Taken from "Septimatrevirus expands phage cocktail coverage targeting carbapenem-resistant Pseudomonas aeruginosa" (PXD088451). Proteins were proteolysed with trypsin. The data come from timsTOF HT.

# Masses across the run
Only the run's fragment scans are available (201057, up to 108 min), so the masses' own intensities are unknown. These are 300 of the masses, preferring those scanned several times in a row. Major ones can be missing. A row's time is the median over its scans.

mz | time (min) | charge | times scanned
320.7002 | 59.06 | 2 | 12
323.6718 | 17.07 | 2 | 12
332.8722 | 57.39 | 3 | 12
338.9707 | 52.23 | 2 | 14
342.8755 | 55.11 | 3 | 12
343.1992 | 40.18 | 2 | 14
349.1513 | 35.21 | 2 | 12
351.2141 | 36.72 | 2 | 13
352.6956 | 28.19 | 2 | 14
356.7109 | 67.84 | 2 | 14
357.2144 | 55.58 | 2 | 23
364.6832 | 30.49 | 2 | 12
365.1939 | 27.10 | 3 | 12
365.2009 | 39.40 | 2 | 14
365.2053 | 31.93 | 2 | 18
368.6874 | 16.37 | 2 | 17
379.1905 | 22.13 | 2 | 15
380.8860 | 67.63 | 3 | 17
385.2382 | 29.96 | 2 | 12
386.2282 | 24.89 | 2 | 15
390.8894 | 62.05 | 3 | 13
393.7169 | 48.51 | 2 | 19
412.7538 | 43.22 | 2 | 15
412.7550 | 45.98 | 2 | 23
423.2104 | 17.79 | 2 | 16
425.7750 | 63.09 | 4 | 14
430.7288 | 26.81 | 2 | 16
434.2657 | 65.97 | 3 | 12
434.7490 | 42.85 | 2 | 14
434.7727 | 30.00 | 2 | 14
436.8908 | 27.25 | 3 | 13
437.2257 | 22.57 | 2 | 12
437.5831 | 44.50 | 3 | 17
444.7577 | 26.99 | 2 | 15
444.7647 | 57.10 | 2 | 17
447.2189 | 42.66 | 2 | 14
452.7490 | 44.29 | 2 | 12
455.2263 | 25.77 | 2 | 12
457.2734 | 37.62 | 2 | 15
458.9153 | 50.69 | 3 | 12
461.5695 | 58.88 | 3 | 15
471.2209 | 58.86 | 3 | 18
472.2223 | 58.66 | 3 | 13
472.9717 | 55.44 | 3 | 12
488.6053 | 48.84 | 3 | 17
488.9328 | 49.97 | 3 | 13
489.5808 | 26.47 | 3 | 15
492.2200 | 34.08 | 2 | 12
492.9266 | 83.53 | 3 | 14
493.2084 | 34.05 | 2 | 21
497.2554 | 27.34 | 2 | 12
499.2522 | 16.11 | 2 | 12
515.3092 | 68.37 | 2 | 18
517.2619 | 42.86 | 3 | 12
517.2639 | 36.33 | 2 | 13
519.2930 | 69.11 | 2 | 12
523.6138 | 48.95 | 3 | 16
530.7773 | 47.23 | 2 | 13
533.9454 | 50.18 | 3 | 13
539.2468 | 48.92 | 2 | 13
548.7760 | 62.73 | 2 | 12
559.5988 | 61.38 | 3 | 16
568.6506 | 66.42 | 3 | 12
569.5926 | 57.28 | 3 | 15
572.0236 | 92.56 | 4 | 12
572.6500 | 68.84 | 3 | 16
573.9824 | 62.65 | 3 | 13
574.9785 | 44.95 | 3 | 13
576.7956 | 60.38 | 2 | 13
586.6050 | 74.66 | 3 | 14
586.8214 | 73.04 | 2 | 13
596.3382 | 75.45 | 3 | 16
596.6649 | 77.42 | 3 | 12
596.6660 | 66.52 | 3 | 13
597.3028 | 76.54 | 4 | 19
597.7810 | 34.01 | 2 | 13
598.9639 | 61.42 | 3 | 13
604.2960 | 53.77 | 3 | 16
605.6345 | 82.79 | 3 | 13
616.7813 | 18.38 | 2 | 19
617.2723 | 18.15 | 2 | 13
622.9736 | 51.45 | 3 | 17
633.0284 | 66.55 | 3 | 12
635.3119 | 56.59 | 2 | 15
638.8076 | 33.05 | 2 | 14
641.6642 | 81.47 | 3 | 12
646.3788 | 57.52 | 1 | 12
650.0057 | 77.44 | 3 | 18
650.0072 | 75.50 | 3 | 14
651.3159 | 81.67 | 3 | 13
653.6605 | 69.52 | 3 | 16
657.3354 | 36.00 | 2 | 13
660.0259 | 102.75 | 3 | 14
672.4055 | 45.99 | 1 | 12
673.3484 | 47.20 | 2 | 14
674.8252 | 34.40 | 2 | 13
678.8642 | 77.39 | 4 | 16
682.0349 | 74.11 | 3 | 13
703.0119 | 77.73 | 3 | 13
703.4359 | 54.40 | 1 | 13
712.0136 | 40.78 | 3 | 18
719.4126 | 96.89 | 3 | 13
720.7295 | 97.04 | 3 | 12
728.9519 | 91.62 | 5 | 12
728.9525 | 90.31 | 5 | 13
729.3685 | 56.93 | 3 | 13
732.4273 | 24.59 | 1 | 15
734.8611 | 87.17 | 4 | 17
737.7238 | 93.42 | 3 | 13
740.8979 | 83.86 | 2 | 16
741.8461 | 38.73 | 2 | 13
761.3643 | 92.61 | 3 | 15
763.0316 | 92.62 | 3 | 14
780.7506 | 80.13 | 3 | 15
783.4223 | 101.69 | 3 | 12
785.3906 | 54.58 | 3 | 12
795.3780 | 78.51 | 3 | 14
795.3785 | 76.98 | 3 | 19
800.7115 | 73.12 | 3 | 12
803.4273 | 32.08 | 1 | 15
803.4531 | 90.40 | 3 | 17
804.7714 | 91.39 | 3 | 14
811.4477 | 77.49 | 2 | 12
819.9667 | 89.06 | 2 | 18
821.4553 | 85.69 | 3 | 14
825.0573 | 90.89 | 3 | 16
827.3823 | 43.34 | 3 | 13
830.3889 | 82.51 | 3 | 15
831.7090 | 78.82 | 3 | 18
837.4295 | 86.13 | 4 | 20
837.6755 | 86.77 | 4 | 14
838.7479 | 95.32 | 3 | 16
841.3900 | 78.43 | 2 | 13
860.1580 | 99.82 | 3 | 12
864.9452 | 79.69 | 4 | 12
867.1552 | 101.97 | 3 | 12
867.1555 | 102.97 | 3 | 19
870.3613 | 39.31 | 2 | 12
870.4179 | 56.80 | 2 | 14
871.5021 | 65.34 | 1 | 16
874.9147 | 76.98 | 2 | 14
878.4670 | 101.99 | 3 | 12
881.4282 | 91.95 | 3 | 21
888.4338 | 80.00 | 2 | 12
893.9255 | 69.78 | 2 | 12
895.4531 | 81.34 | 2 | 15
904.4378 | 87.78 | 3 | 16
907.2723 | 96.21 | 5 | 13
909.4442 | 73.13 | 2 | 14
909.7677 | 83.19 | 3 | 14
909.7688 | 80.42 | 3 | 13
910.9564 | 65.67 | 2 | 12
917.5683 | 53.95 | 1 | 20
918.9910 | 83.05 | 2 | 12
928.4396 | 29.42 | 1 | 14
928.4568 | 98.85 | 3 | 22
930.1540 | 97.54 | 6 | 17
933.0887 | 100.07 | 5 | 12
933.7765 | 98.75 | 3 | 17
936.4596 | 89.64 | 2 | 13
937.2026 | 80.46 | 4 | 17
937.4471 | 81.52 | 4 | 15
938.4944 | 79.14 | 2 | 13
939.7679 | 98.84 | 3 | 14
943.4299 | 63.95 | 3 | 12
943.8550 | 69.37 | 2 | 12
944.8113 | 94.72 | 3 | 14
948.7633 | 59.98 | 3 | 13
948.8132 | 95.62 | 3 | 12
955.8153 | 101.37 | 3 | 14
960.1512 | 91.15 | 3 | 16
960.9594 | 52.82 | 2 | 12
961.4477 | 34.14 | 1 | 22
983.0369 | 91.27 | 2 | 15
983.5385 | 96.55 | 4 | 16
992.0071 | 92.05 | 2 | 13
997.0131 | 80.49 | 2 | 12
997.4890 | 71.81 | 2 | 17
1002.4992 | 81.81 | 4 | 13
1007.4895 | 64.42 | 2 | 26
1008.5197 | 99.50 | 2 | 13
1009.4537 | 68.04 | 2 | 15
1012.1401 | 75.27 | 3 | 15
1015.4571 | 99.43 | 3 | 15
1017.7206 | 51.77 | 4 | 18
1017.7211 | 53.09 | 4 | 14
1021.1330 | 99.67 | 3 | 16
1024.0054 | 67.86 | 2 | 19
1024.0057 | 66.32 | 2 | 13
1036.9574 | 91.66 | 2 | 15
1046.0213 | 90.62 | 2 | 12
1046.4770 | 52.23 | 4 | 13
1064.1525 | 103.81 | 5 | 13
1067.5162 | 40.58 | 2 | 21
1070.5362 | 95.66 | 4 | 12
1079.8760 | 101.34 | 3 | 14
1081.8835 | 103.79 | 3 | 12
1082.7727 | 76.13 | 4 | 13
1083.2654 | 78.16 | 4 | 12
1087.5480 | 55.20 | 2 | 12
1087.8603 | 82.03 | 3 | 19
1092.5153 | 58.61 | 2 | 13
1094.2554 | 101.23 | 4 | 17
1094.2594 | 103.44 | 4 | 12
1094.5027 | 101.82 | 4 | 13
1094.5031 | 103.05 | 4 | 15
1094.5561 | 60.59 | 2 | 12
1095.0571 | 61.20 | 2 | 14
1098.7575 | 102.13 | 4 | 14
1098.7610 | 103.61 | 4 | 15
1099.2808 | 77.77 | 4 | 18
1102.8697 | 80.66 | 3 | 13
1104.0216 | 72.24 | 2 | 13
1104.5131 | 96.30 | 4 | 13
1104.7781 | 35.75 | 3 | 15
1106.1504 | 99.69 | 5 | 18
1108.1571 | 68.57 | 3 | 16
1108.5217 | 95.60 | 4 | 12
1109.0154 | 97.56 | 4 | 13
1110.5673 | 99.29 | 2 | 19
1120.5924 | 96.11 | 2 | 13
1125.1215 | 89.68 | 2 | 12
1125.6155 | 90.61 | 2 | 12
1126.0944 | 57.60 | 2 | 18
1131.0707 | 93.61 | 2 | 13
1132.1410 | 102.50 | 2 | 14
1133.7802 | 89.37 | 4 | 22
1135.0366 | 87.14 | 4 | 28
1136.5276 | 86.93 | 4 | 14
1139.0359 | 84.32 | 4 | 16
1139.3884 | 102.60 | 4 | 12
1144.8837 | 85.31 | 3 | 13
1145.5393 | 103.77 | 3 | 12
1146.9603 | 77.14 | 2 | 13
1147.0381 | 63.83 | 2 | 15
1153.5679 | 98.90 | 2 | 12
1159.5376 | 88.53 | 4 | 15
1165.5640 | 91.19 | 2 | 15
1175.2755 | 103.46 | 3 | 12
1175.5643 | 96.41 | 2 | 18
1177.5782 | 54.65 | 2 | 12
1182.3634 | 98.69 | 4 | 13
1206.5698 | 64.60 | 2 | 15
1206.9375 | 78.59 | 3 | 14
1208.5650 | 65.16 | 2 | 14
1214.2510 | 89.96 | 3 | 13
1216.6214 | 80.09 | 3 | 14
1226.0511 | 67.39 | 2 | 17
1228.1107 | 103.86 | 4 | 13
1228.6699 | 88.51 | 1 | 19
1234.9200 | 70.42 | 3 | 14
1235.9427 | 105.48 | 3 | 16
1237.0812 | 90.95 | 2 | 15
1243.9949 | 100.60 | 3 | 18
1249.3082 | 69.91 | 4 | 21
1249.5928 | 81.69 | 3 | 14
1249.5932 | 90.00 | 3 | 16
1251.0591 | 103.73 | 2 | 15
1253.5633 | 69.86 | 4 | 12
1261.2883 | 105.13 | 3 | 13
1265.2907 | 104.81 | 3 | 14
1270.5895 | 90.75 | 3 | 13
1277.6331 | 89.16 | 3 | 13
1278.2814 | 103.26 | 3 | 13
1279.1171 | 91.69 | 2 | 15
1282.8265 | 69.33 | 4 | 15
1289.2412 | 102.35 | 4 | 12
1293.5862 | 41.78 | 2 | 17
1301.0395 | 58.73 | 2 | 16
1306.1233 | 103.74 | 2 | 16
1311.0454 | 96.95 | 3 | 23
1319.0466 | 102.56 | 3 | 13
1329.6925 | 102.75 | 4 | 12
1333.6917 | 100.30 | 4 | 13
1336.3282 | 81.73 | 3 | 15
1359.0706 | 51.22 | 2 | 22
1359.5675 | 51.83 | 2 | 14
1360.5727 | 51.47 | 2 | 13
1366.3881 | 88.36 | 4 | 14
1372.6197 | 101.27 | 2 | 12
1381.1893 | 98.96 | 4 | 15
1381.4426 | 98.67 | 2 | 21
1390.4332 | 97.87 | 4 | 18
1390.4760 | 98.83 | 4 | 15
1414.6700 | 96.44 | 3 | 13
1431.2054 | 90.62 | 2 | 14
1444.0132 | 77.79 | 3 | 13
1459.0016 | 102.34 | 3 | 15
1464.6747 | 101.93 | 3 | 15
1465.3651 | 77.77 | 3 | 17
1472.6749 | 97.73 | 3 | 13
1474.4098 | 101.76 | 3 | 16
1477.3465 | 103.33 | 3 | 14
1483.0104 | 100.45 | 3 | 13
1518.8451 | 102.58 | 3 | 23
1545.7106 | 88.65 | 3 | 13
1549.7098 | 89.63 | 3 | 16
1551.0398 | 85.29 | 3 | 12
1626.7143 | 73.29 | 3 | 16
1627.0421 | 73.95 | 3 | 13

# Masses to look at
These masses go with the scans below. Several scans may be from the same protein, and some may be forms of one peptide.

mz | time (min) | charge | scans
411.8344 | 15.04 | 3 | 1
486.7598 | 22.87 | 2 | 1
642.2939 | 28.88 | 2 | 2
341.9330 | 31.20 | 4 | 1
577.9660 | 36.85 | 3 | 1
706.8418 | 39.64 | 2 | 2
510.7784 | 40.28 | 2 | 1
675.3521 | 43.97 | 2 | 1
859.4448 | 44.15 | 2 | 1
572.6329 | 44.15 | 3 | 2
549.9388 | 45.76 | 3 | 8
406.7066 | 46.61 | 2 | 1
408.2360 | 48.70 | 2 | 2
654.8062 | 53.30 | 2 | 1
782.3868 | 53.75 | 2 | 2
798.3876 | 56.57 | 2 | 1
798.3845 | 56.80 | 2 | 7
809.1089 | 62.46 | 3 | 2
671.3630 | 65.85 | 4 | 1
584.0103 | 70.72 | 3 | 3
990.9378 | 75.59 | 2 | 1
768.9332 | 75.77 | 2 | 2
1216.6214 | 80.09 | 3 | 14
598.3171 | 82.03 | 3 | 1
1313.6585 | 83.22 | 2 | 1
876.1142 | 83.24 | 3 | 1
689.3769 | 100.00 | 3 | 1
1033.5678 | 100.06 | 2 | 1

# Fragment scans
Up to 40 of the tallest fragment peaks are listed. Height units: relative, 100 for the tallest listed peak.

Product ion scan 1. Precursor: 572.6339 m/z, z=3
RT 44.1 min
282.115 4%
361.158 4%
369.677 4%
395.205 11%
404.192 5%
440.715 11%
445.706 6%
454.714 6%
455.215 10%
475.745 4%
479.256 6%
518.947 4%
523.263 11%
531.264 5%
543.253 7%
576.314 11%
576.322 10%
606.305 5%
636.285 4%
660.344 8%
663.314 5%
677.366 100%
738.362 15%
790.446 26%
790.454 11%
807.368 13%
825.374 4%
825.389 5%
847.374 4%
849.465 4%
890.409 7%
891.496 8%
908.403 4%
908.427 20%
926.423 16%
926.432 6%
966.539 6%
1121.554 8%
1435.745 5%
Assigned peaks:
282.115  b3+
369.677  b8++
395.205  b4+
404.192  b9-H2O++
454.714  b10-H2O++
455.215  b10-NH3++
523.263  b5+
576.314  y5+
606.305  b6-H2O+
660.344  y6-NH3+
663.314  b7-H2O+
677.366  y6+
738.362  b8+
790.446  y7+
807.368  b9-H2O+
825.389  b9+
891.496  y8+
908.427  b10-H2O+
926.432  b10+
First choice: SGHIQTGGSTITMQVAK, probability 99%

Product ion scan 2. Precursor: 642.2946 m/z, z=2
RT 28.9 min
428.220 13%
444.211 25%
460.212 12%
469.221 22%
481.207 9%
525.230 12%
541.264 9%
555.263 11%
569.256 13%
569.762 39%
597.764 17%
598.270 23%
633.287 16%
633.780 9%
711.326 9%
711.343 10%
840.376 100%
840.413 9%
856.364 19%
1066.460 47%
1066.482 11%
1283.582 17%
Assigned peaks:
428.220  b4+
444.211  y5+
460.212  b9-H2O++
469.221  b9++
525.230  b10-NH3++
569.256  b11++
597.764  b12++
598.270  b12++ 13C
633.287  precursor-H2O++
633.780  precursor-NH3++
711.326  b7+
840.376  b8+
856.364  y9+
1066.460  b10+
1283.582  precursor+
First choice: DPSKPDAEPEAGA, probability 99%

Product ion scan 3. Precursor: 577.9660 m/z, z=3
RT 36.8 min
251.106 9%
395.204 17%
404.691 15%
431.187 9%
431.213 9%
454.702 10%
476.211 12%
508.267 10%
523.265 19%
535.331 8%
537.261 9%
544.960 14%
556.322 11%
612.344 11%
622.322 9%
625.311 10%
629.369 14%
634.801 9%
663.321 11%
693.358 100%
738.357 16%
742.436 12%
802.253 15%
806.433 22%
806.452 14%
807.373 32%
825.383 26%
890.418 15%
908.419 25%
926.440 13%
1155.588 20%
Relative to scan 1, this peptide measures about 16.00 Da heavier. Recurring here: scan 1's b4+, b5+, b8+, b9+ and b10+. Moved by the same mass: that scan's y6+ to 693.358, y7+ to 806.452.
Assigned peaks:
395.204  b4+
404.691  b9-NH3++
523.265  b5+
629.369  y6-CH4SO+
663.321  b7-H2O+
693.358  y6+
738.357  b8+
806.452  y7+
807.373  b9-H2O+
825.383  b9+
908.419  b10-H2O+
926.440  b10+
First choice: SGHIQTGGSTITM[Oxidation]QVAK, probability 90%

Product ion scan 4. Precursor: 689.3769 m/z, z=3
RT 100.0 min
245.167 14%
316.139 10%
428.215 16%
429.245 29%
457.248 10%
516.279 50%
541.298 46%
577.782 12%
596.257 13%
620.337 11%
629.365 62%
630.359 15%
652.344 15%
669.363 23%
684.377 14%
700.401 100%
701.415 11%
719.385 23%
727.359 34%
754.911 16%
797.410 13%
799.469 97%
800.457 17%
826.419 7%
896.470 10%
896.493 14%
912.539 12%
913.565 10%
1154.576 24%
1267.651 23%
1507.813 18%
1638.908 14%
Assigned peaks:
428.215  b4+
429.245  y4+
516.279  y5+
541.298  b5+
629.365  y6+
669.363  b6+
700.401  y7+
754.911  y14-NH3++
797.410  b7+
799.469  y8+
896.493  b8+
912.539  y9+
1154.576  b10+
1267.651  b11+
1507.813  y14-H2O+
1638.908  y15+
First choice: GEQLLQQVEEIVALSGQPK, probability 99%

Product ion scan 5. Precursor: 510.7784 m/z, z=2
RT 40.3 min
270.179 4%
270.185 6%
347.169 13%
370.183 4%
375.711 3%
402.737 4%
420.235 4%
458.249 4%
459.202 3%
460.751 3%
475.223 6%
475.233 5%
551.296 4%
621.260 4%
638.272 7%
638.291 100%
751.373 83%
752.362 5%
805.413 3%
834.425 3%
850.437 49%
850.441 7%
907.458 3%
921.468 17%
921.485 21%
Assigned peaks:
270.179  b3+
347.169  y3+
475.223  y4+
621.260  y5-NH3+
638.291  y5+
751.373  y6+
850.441  y7+
921.485  y8+
First choice: VAVIYQGDR, probability 99%

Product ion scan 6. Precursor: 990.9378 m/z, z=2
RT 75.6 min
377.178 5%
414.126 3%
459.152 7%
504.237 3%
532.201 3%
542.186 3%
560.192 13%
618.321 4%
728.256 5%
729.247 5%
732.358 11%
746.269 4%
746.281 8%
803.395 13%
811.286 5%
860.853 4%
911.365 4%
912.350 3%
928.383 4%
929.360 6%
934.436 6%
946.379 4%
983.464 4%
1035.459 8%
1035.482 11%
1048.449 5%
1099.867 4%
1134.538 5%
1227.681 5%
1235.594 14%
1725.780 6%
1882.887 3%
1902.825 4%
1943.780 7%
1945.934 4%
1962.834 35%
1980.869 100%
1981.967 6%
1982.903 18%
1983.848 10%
Assigned peaks:
459.152  b4+
504.237  y5+
532.201  a5+
542.186  b5-H2O+
560.192  b5+
728.256  b6-H2O+
729.247  b6-NH3+
732.358  y7+
746.269  b6+
803.395  y8+
928.383  b8-H2O+
929.360  b8-NH3+
934.436  y9+
946.379  b8+
1035.482  y10+
1134.538  y11+
1235.594  y12+
1980.869  precursor+
First choice: NDDNTWTVTMADLANGDK, probability 99%

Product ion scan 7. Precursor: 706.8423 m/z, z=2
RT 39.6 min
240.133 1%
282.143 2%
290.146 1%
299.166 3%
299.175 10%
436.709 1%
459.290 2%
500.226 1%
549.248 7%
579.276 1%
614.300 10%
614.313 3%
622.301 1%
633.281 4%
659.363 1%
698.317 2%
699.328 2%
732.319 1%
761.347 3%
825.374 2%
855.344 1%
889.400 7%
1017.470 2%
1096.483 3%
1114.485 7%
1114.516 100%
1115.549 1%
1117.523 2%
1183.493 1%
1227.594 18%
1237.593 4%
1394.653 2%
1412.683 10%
Assigned peaks:
282.143  b3-NH3+
290.146  y2+
299.175  b3+
500.226  y8-H2O++
549.248  y9-NH3++
614.300  y10++
633.281  y5+
698.317  precursor-NH3++
761.347  y6+
889.400  y7+
1017.470  y8+
1096.483  y9-H2O+
1114.516  y9+
1227.594  y10+
1412.683  precursor+
First choice: NALPQQQLDDDR, probability 99%

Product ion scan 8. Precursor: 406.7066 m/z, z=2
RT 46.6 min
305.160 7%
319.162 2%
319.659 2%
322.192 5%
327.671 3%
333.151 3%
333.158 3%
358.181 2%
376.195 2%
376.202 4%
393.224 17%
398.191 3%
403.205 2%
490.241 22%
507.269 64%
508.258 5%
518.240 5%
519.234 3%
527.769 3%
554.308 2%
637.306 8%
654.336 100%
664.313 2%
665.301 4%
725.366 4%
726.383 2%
Assigned peaks:
305.160  y2-NH3+
319.162  y5-NH3++
322.192  y2+
327.671  y5++
333.158  internal AFN
376.195  y3-NH3+
393.224  y3+
398.191  precursor-NH3++
490.241  y4-NH3+
507.269  y4+
637.306  y5-NH3+
654.336  y5+
725.366  y6+
First choice: SAFNAFR, probability 99%

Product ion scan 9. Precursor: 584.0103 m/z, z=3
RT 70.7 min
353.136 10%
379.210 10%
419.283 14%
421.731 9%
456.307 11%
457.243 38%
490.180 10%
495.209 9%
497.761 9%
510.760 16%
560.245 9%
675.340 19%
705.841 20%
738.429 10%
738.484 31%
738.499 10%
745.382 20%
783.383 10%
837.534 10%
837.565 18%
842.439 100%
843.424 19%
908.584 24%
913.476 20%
Assigned peaks:
419.283  b8++
457.243  y9++
497.761  y10-H2O++
738.484  b7+
745.382  y7+
837.565  b8+
842.439  y8+
908.584  b9+
913.476  y9+
First choice: KLGNVLLVAPADEIAAR, probability 90%

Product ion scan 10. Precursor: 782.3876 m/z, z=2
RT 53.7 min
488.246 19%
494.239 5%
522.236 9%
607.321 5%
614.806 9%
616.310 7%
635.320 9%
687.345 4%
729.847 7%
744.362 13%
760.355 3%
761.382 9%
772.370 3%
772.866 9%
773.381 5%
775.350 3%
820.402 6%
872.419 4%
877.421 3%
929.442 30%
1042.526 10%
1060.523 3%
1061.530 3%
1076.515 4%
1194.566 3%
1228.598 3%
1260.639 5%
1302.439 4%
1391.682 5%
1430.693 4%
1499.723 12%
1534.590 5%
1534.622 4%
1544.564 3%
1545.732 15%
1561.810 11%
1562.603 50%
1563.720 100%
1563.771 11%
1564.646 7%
Assigned peaks:
488.246  y4+
494.239  a4+
522.236  b4+
607.321  a5+
614.806  y11++
616.310  y5+
635.320  b5+
687.345  y6+
744.362  y7+
773.381  precursor-H2O++
820.402  b7+
872.419  y8+
877.421  b8+
929.442  y9+
1042.526  y10+
1076.515  b10+
1228.598  y11+
1391.682  y12+
First choice: ATYWLGQGAQPSER, probability 99%

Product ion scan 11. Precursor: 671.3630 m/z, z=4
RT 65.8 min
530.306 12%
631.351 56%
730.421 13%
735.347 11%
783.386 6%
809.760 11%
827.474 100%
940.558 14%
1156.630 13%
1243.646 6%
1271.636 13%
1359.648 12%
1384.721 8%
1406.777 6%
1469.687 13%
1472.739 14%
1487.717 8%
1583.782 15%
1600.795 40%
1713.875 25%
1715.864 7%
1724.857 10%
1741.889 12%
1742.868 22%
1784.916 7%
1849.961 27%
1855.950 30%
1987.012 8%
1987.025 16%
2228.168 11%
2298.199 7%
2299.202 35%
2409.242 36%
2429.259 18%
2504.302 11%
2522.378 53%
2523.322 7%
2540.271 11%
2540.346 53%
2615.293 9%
Assigned peaks:
530.306  y4+
631.351  y5+
730.421  y6+
809.760  y21+++
827.474  y7+
940.558  y8+
1156.630  y10+
1406.777  y12+
1724.857  b16-H2O+
1742.868  b16+
1849.961  y16+
1855.950  b17+
1987.012  y17+
2228.168  y19+
2299.202  y20+
2409.242  b22+
2523.322  y22-NH3+
2540.346  y22+
First choice: AALQALQHPSMQHLSELPVTQQVR, probability 99%

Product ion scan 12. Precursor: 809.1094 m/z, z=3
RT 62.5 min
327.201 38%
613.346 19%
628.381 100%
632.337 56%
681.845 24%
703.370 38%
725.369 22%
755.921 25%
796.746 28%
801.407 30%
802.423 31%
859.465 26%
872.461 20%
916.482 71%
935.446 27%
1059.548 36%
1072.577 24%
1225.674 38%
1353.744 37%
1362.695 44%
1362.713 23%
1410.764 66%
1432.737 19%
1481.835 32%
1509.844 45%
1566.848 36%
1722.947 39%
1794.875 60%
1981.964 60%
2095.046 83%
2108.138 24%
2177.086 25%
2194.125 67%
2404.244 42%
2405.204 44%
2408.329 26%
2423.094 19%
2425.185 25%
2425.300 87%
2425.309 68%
Assigned peaks:
613.346  b12++
632.337  y8+
703.370  y9+
859.465  y11+
916.482  y12+
1072.577  y14+
1225.674  b12+
1353.744  b14+
1410.764  b15+
1481.835  a16+
1509.844  b16+
1566.848  b17+
1722.947  b19+
2108.138  b24+
2425.309  precursor+
First choice: IEGTK[Carbamidomethyl]TPIGSIAGAGVGGVAGSAVGGGK, probability 30%

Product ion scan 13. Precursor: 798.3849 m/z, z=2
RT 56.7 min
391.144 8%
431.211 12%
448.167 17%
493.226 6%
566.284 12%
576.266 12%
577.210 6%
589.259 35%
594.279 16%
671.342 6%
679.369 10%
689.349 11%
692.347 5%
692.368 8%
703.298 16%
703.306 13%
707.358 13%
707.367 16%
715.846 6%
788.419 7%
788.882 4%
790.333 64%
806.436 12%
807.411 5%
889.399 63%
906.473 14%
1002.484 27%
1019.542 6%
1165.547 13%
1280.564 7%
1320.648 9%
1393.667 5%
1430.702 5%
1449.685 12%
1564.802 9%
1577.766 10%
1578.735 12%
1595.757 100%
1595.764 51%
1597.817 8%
Assigned peaks:
431.211  b4+
493.226  y9-NH3++
566.284  a5+
576.266  b5-H2O+
589.259  y5+
594.279  b5+
679.369  a6+
689.349  b6-H2O+
703.298  y6+
707.358  b6+
788.419  b7-H2O+
790.333  y7+
806.436  b7+
889.399  y8+
1002.484  y9+
1165.547  y10+
1280.564  y11+
1393.667  y12+
1595.757  precursor+
First choice: TTLDYIVSNPDDSR, probability 99%

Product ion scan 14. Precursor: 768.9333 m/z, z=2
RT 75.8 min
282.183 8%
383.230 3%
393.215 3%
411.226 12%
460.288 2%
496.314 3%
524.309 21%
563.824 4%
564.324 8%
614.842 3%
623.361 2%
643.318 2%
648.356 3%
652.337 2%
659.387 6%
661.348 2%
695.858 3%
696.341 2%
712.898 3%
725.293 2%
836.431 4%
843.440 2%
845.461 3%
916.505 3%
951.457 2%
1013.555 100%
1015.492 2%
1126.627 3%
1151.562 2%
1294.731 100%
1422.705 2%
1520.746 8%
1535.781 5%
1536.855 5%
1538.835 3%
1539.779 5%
Assigned peaks:
282.183  internal PAI
383.230  a4+
393.215  b4-H2O+
411.226  b4+
460.288  y4+
496.314  a5+
524.309  b5+
563.824  y10++
659.387  y6+
845.461  y7+
916.505  y8+
1013.555  y9+
1126.627  y10+
1294.731  y12+
1536.855  precursor+
First choice: IEPAIPAWQATLAR, probability 99%

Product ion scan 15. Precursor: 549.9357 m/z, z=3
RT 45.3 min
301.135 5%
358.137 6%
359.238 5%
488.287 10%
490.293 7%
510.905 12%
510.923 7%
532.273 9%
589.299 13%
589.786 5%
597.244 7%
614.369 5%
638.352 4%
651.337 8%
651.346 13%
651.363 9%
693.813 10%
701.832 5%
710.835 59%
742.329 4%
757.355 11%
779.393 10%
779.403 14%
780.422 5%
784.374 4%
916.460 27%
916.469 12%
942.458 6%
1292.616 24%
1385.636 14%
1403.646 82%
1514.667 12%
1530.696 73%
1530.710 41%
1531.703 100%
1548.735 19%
Assigned peaks:
358.137  internal QDN
359.238  y3+
488.287  y4+
532.273  y8++
589.299  y9++
651.346  y5+
701.832  b11++
710.835  y11++
779.403  y6+
916.460  y7+
1292.616  y10+
1385.636  b11-NH3+
1403.646  y11-NH3+
1530.710  y12-H2O+
1531.703  y12-NH3+
1548.735  y12+
First choice: VQQDNFHQYELAR, probability 99%

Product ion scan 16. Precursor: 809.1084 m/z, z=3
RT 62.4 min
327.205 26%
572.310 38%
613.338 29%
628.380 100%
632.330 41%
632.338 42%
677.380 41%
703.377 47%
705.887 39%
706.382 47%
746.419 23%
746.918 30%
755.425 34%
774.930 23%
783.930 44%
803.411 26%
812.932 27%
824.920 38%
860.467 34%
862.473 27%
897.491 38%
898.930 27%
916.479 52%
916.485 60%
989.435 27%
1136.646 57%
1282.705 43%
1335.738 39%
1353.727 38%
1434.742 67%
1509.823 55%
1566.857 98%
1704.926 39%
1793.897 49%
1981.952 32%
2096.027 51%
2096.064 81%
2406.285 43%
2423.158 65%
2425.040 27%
Assigned peaks:
572.310  y15++
613.338  b12++
632.338  y8+
677.380  b14++
703.377  y9+
705.887  b15++
746.419  b16-H2O++
746.918  b16-NH3++
755.425  b16++
774.930  b17-H2O++
783.930  b17++
812.932  y21-NH3++
897.491  b8+
916.485  y12+
1136.646  b11-H2O+
1282.705  b13+
1335.738  b14-H2O+
1353.727  b14+
1509.823  b16+
1566.857  b17+
1704.926  b19-H2O+
First choice: IEGTK[Carbamidomethyl]TPIGSIAGAGVGGVAGSAVGGGK, probability 30%

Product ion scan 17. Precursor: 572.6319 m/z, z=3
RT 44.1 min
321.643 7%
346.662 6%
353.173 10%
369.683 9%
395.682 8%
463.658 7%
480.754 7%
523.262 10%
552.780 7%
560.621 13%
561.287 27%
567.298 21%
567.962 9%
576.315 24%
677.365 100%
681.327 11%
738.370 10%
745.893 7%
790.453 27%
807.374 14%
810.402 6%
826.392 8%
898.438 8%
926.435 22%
Same precursor as scan 1 and at about the same time. The peaks in common include that scan's b5+, b8++, b10+, y5+, y6+ and y7+.
Assigned peaks:
369.683  b8++
480.754  y9-H2O++
523.262  b5+
576.315  y5+
677.365  y6+
681.327  b7+
790.453  y7+
807.374  b9-H2O+
898.438  a10+
926.435  b10+
First choice: SGHIQTGGSTITMQVAK, probability 90%

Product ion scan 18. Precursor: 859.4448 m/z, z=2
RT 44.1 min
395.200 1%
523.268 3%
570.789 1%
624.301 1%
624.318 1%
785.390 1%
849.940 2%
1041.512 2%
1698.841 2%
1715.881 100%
Assigned peaks:
395.200  b4+
523.268  b5+
570.789  b12++
624.318  b6+
785.390  b16++
849.940  precursor-NH3++
1715.881  precursor+
First choice: SGHIQTGGSTITMQVAK via the M+2 peak, probability 90%

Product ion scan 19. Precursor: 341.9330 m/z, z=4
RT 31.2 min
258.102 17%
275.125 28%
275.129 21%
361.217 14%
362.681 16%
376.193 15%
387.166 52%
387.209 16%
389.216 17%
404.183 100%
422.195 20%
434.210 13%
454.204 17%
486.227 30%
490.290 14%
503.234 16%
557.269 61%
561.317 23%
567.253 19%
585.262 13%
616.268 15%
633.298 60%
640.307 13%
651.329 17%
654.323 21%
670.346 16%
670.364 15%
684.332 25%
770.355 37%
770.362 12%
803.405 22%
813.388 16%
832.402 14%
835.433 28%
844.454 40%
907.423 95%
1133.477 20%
Assigned peaks:
275.125  b2+
387.166  internal DRD
404.183  b3-H2O+
422.195  b3+
454.204  b7++
844.454  y7+
907.423  b7+
First choice: HHFVDRDPTLK, probability 45%

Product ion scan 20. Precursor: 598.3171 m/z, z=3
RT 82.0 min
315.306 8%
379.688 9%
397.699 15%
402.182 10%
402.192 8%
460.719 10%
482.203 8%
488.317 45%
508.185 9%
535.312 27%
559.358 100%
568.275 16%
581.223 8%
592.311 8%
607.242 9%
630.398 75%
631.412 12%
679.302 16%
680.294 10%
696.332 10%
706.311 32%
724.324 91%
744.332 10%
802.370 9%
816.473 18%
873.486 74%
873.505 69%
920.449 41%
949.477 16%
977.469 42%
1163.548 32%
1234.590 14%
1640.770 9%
Assigned peaks:
402.192  b8-H2O++
460.719  b9++
488.317  y4+
535.312  y10++
559.358  y5+
592.311  precursor-H2O+++
630.398  y6+
696.332  a7+
706.311  b7-H2O+
724.324  b7+
816.473  y7+
873.486  y8+
920.449  b9+
949.477  a10+
977.469  b10+
1163.548  b11+
1234.590  b12+
First choice: VVHDDGTPVGWAASLLR, probability 90%

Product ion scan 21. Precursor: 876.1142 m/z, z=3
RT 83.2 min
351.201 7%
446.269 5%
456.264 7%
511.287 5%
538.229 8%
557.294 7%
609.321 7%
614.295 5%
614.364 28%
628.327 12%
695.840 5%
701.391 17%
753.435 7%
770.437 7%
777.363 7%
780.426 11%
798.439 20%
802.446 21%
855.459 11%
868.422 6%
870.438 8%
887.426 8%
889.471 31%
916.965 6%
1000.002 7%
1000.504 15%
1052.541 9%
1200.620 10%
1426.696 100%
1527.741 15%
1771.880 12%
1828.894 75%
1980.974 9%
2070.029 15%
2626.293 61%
Assigned peaks:
351.201  y7++
446.269  y4+
538.229  internal PGGYY
557.294  b6+
614.364  y6+
628.327  b7+
701.391  y7+
770.437  a9+
780.426  b9-H2O+
798.439  b9+
802.446  y8+
855.459  b10+
870.438  precursor-NH3+++
889.471  y9+
1000.002  y20++
1000.504  y20++ 13C
1052.541  y10+
1200.620  b13+
1426.696  y14+
1527.741  y15+
1771.880  y17+
1828.894  y18+
1980.974  y20-H2O+
2070.029  y21+
First choice: GAVDLTAGIGPFTPGGYYSTSPAAVTR, probability 90%

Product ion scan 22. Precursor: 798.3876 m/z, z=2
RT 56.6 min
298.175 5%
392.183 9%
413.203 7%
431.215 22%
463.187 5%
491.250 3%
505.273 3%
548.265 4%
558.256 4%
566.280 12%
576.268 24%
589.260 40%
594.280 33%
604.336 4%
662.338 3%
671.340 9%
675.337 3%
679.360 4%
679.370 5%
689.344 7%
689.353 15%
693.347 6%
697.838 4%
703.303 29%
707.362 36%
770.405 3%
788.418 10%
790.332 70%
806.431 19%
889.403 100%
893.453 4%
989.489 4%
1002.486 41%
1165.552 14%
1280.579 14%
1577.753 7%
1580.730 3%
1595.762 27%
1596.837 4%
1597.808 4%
Same precursor as scan 13 and at about the same time. Recurring here: that scan's b7+, y5+, y6+, y7+, y8+, y9+, y10+ and y11+.
Assigned peaks:
298.175  b3-H2O+
392.183  internal LDY
413.203  b4-H2O+
431.215  b4+
491.250  internal DYIV
566.280  a5+
576.268  b5-H2O+
589.260  y5+
594.280  b5+
679.370  a6+
689.353  b6-H2O+
703.303  y6+
707.362  b6+
788.418  b7-H2O+
790.332  y7+
806.431  b7+
889.403  y8+
989.489  b9-H2O+
1002.486  y9+
1165.552  y10+
1280.579  y11+
1595.762  precursor+
First choice: TTLDYIVSNPDDSR, probability 99%

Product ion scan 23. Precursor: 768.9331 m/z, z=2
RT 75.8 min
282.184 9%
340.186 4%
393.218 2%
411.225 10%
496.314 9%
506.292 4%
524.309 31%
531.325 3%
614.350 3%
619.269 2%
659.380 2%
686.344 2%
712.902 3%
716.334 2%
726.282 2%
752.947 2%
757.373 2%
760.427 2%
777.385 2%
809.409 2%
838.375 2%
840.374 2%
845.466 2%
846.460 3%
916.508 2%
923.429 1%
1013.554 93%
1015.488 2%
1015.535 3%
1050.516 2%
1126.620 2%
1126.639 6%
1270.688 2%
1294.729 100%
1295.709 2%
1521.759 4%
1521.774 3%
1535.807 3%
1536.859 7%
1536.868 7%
The same precursor as scan 14 and at about the same time. Shared peaks include that scan's b4+, b5+, y6+, y7+, y8+, y9+, y10+ and y12+.
Assigned peaks:
282.184  internal PAI
340.186  b3+
393.218  b4-H2O+
411.225  b4+
496.314  a5+
506.292  b5-H2O+
524.309  b5+
531.325  y5+
659.380  y6+
845.466  y7+
916.508  y8+
1013.554  y9+
1126.639  y10+
1294.729  y12+
1536.859  precursor+
First choice: IEPAIPAWQATLAR, probability 99%

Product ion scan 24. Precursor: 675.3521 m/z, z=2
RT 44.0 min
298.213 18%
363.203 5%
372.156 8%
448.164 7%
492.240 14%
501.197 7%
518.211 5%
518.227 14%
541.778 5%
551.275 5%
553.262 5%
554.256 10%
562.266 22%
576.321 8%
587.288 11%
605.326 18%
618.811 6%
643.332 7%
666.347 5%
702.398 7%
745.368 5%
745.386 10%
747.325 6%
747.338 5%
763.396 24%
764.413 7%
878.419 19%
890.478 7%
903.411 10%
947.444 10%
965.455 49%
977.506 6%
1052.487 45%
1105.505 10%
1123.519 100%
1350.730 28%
Assigned peaks:
298.213  b3+
363.203  y3+
492.240  y4+
518.227  y10-NH3++
553.262  y11-H2O++
562.266  y11++
605.326  y5+
618.811  y12++
666.347  precursor-H2O++
745.368  b8+
745.386  y7-H2O+
763.396  y7+
878.419  y8+
947.444  y9-H2O+
965.455  y9+
1052.487  y10+
1105.505  y11-H2O+
1123.519  y11+
First choice: LIASSDSALESTR, probability 99%

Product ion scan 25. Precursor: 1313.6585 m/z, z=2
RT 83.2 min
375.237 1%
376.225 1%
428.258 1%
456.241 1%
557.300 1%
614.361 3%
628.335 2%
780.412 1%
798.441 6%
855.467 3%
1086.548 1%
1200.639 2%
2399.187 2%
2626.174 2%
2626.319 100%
Same neutral mass as scan 21, at another charge and at about the same time. Recurring here: that scan's b6+, b7+, b9+, b10+, b13+ and y6+.
Assigned peaks:
375.237  y3+
428.258  y4-H2O+
456.241  b5+
557.300  b6+
614.361  y6+
628.335  b7+
780.412  b9-H2O+
798.441  b9+
855.467  b10+
1200.639  b13+
2399.187  y24+
2626.319  precursor+
First choice: GAVDLTAGIGPFTPGGYYSTSPAAVTR, probability 90%

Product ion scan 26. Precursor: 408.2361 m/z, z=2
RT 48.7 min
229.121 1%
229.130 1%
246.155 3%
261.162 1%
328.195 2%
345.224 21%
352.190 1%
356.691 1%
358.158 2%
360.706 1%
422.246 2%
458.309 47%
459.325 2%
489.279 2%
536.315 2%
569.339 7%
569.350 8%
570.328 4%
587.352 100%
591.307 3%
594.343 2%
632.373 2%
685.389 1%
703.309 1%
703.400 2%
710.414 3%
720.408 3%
Assigned peaks:
229.121  b2+
229.130  y2-NH3+
246.155  y2+
328.195  y3-NH3+
345.224  y3+
358.158  b3+
458.309  y4+
569.339  y5-H2O+
570.328  y5-NH3+
587.352  y5+
First choice: DLEIVAR, probability 80%

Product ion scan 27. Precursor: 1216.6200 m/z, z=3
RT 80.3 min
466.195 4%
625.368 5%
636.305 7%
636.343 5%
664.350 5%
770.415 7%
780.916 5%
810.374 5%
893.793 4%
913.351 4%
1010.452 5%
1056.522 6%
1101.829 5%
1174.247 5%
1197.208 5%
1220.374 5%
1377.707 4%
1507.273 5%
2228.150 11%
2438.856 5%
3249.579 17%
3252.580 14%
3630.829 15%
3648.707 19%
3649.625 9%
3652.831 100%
Assigned peaks: -
First choice: unknown

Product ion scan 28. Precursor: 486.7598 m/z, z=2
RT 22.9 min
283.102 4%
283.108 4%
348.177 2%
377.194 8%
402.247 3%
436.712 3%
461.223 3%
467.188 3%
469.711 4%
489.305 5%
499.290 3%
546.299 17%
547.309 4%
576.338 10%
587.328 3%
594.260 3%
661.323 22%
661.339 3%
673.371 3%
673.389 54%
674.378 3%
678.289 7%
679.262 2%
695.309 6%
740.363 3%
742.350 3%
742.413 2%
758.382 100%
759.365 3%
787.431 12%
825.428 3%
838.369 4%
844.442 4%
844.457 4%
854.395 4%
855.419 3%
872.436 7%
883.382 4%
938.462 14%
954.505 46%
Assigned peaks:
283.102  b3-NH3+
467.188  b5-NH3+
489.305  y4+
576.338  y5+
594.260  b6-H2O+
673.389  y6+
695.309  b7-H2O+
787.431  y7+
844.457  y8+
First choice: QGNPSQTIK, probability 95%

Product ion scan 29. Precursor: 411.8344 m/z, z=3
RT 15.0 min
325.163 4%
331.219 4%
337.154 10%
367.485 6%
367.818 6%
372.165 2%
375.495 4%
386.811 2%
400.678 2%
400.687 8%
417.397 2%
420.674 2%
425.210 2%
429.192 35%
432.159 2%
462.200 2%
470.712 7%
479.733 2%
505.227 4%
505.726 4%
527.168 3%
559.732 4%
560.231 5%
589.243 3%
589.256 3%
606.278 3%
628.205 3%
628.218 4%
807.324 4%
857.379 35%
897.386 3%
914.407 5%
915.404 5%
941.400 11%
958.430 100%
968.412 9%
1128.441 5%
Assigned peaks:
331.219  y2+
372.165  y5++
400.687  y6++
420.674  y7-NH3++
429.192  y7++
470.712  y8-H2O++
559.732  y9++
560.231  y9++ 13C
589.256  y4-NH3+
606.278  y4+
628.218  b6+
857.379  y7+
941.400  y8-NH3+
958.430  y8+
First choice: DC[Carbamidomethyl]TGGHC[Carbamidomethyl]DRR, probability 99%

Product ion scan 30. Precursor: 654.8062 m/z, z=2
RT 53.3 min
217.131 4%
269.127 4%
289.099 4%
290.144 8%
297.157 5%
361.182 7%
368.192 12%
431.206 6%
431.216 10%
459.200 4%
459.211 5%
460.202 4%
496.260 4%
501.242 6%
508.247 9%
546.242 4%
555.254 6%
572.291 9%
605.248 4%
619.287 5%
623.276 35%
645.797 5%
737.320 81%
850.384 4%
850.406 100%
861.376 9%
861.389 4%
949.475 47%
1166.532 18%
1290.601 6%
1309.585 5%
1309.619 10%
Assigned peaks:
290.144  y2+
361.182  y3+
431.206  a5+
459.200  b5+
508.247  y4+
546.242  y9-H2O++
555.254  y9++
572.291  b6+
619.287  y11++
623.276  y5+
645.797  precursor-H2O++
737.320  y6+
850.406  y7+
949.475  y8+
1166.532  y10+
First choice: AAGC[Carbamidomethyl]VINDFADR, probability 99%

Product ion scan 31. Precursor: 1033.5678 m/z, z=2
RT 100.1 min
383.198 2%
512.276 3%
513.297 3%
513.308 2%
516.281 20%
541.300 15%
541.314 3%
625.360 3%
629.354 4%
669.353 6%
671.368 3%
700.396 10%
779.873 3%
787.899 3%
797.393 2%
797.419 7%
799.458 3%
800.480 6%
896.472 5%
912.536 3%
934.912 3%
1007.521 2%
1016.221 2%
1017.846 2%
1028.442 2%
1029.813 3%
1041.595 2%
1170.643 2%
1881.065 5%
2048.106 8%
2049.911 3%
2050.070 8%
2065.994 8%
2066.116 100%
The same neutral mass as scan 4, at another charge and at about the same time. Recurring here: that scan's b5+, b6+, b7+, y5+, y6+, y7+, y8+ and y9+.
Assigned peaks:
516.281  y5+
541.300  b5+
629.354  y6+
669.353  b6+
700.396  y7+
797.419  b7+
799.458  y8+
896.472  b8+
912.536  y9+
1007.521  b9-H2O+
1041.595  y10+
1170.643  y11+
2066.116  precursor+
First choice: GEQLLQQVEEIVALSGQPK, probability 99%

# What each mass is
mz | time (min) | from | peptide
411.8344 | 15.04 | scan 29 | DC[Carbamidomethyl]TGGHC[Carbamidomethyl]DRR
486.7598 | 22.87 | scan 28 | QGNPSQTIK
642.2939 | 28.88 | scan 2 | DPSKPDAEPEAGA
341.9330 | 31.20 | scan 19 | HHFVDRDPTLK (only a guess)
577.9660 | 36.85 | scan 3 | SGHIQTGGSTITM[Oxidation]QVAK
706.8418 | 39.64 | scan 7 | NALPQQQLDDDR
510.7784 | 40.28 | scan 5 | VAVIYQGDR
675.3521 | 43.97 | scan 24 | LIASSDSALESTR
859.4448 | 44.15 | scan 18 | SGHIQTGGSTITMQVAK via the M+2 peak
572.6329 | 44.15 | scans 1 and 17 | SGHIQTGGSTITMQVAK
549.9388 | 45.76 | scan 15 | VQQDNFHQYELAR
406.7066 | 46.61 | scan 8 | SAFNAFR
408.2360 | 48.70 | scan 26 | DLEIVAR (uncertain)
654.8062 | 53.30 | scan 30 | AAGC[Carbamidomethyl]VINDFADR
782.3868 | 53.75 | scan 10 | ATYWLGQGAQPSER
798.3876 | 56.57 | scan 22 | TTLDYIVSNPDDSR
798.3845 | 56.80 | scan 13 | TTLDYIVSNPDDSR
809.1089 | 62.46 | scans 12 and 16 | IEGTK[Carbamidomethyl]TPIGSIAGAGVGGVAGSAVGGGK (only a guess)
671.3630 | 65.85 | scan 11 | AALQALQHPSMQHLSELPVTQQVR
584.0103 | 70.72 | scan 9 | KLGNVLLVAPADEIAAR
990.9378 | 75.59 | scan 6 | NDDNTWTVTMADLANGDK
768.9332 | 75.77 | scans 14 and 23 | IEPAIPAWQATLAR
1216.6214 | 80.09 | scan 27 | unlabelled
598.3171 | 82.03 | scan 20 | VVHDDGTPVGWAASLLR
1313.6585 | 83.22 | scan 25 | GAVDLTAGIGPFTPGGYYSTSPAAVTR
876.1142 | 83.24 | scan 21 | GAVDLTAGIGPFTPGGYYSTSPAAVTR
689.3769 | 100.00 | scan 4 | GEQLLQQVEEIVALSGQPK
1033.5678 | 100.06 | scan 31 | GEQLLQQVEEIVALSGQPK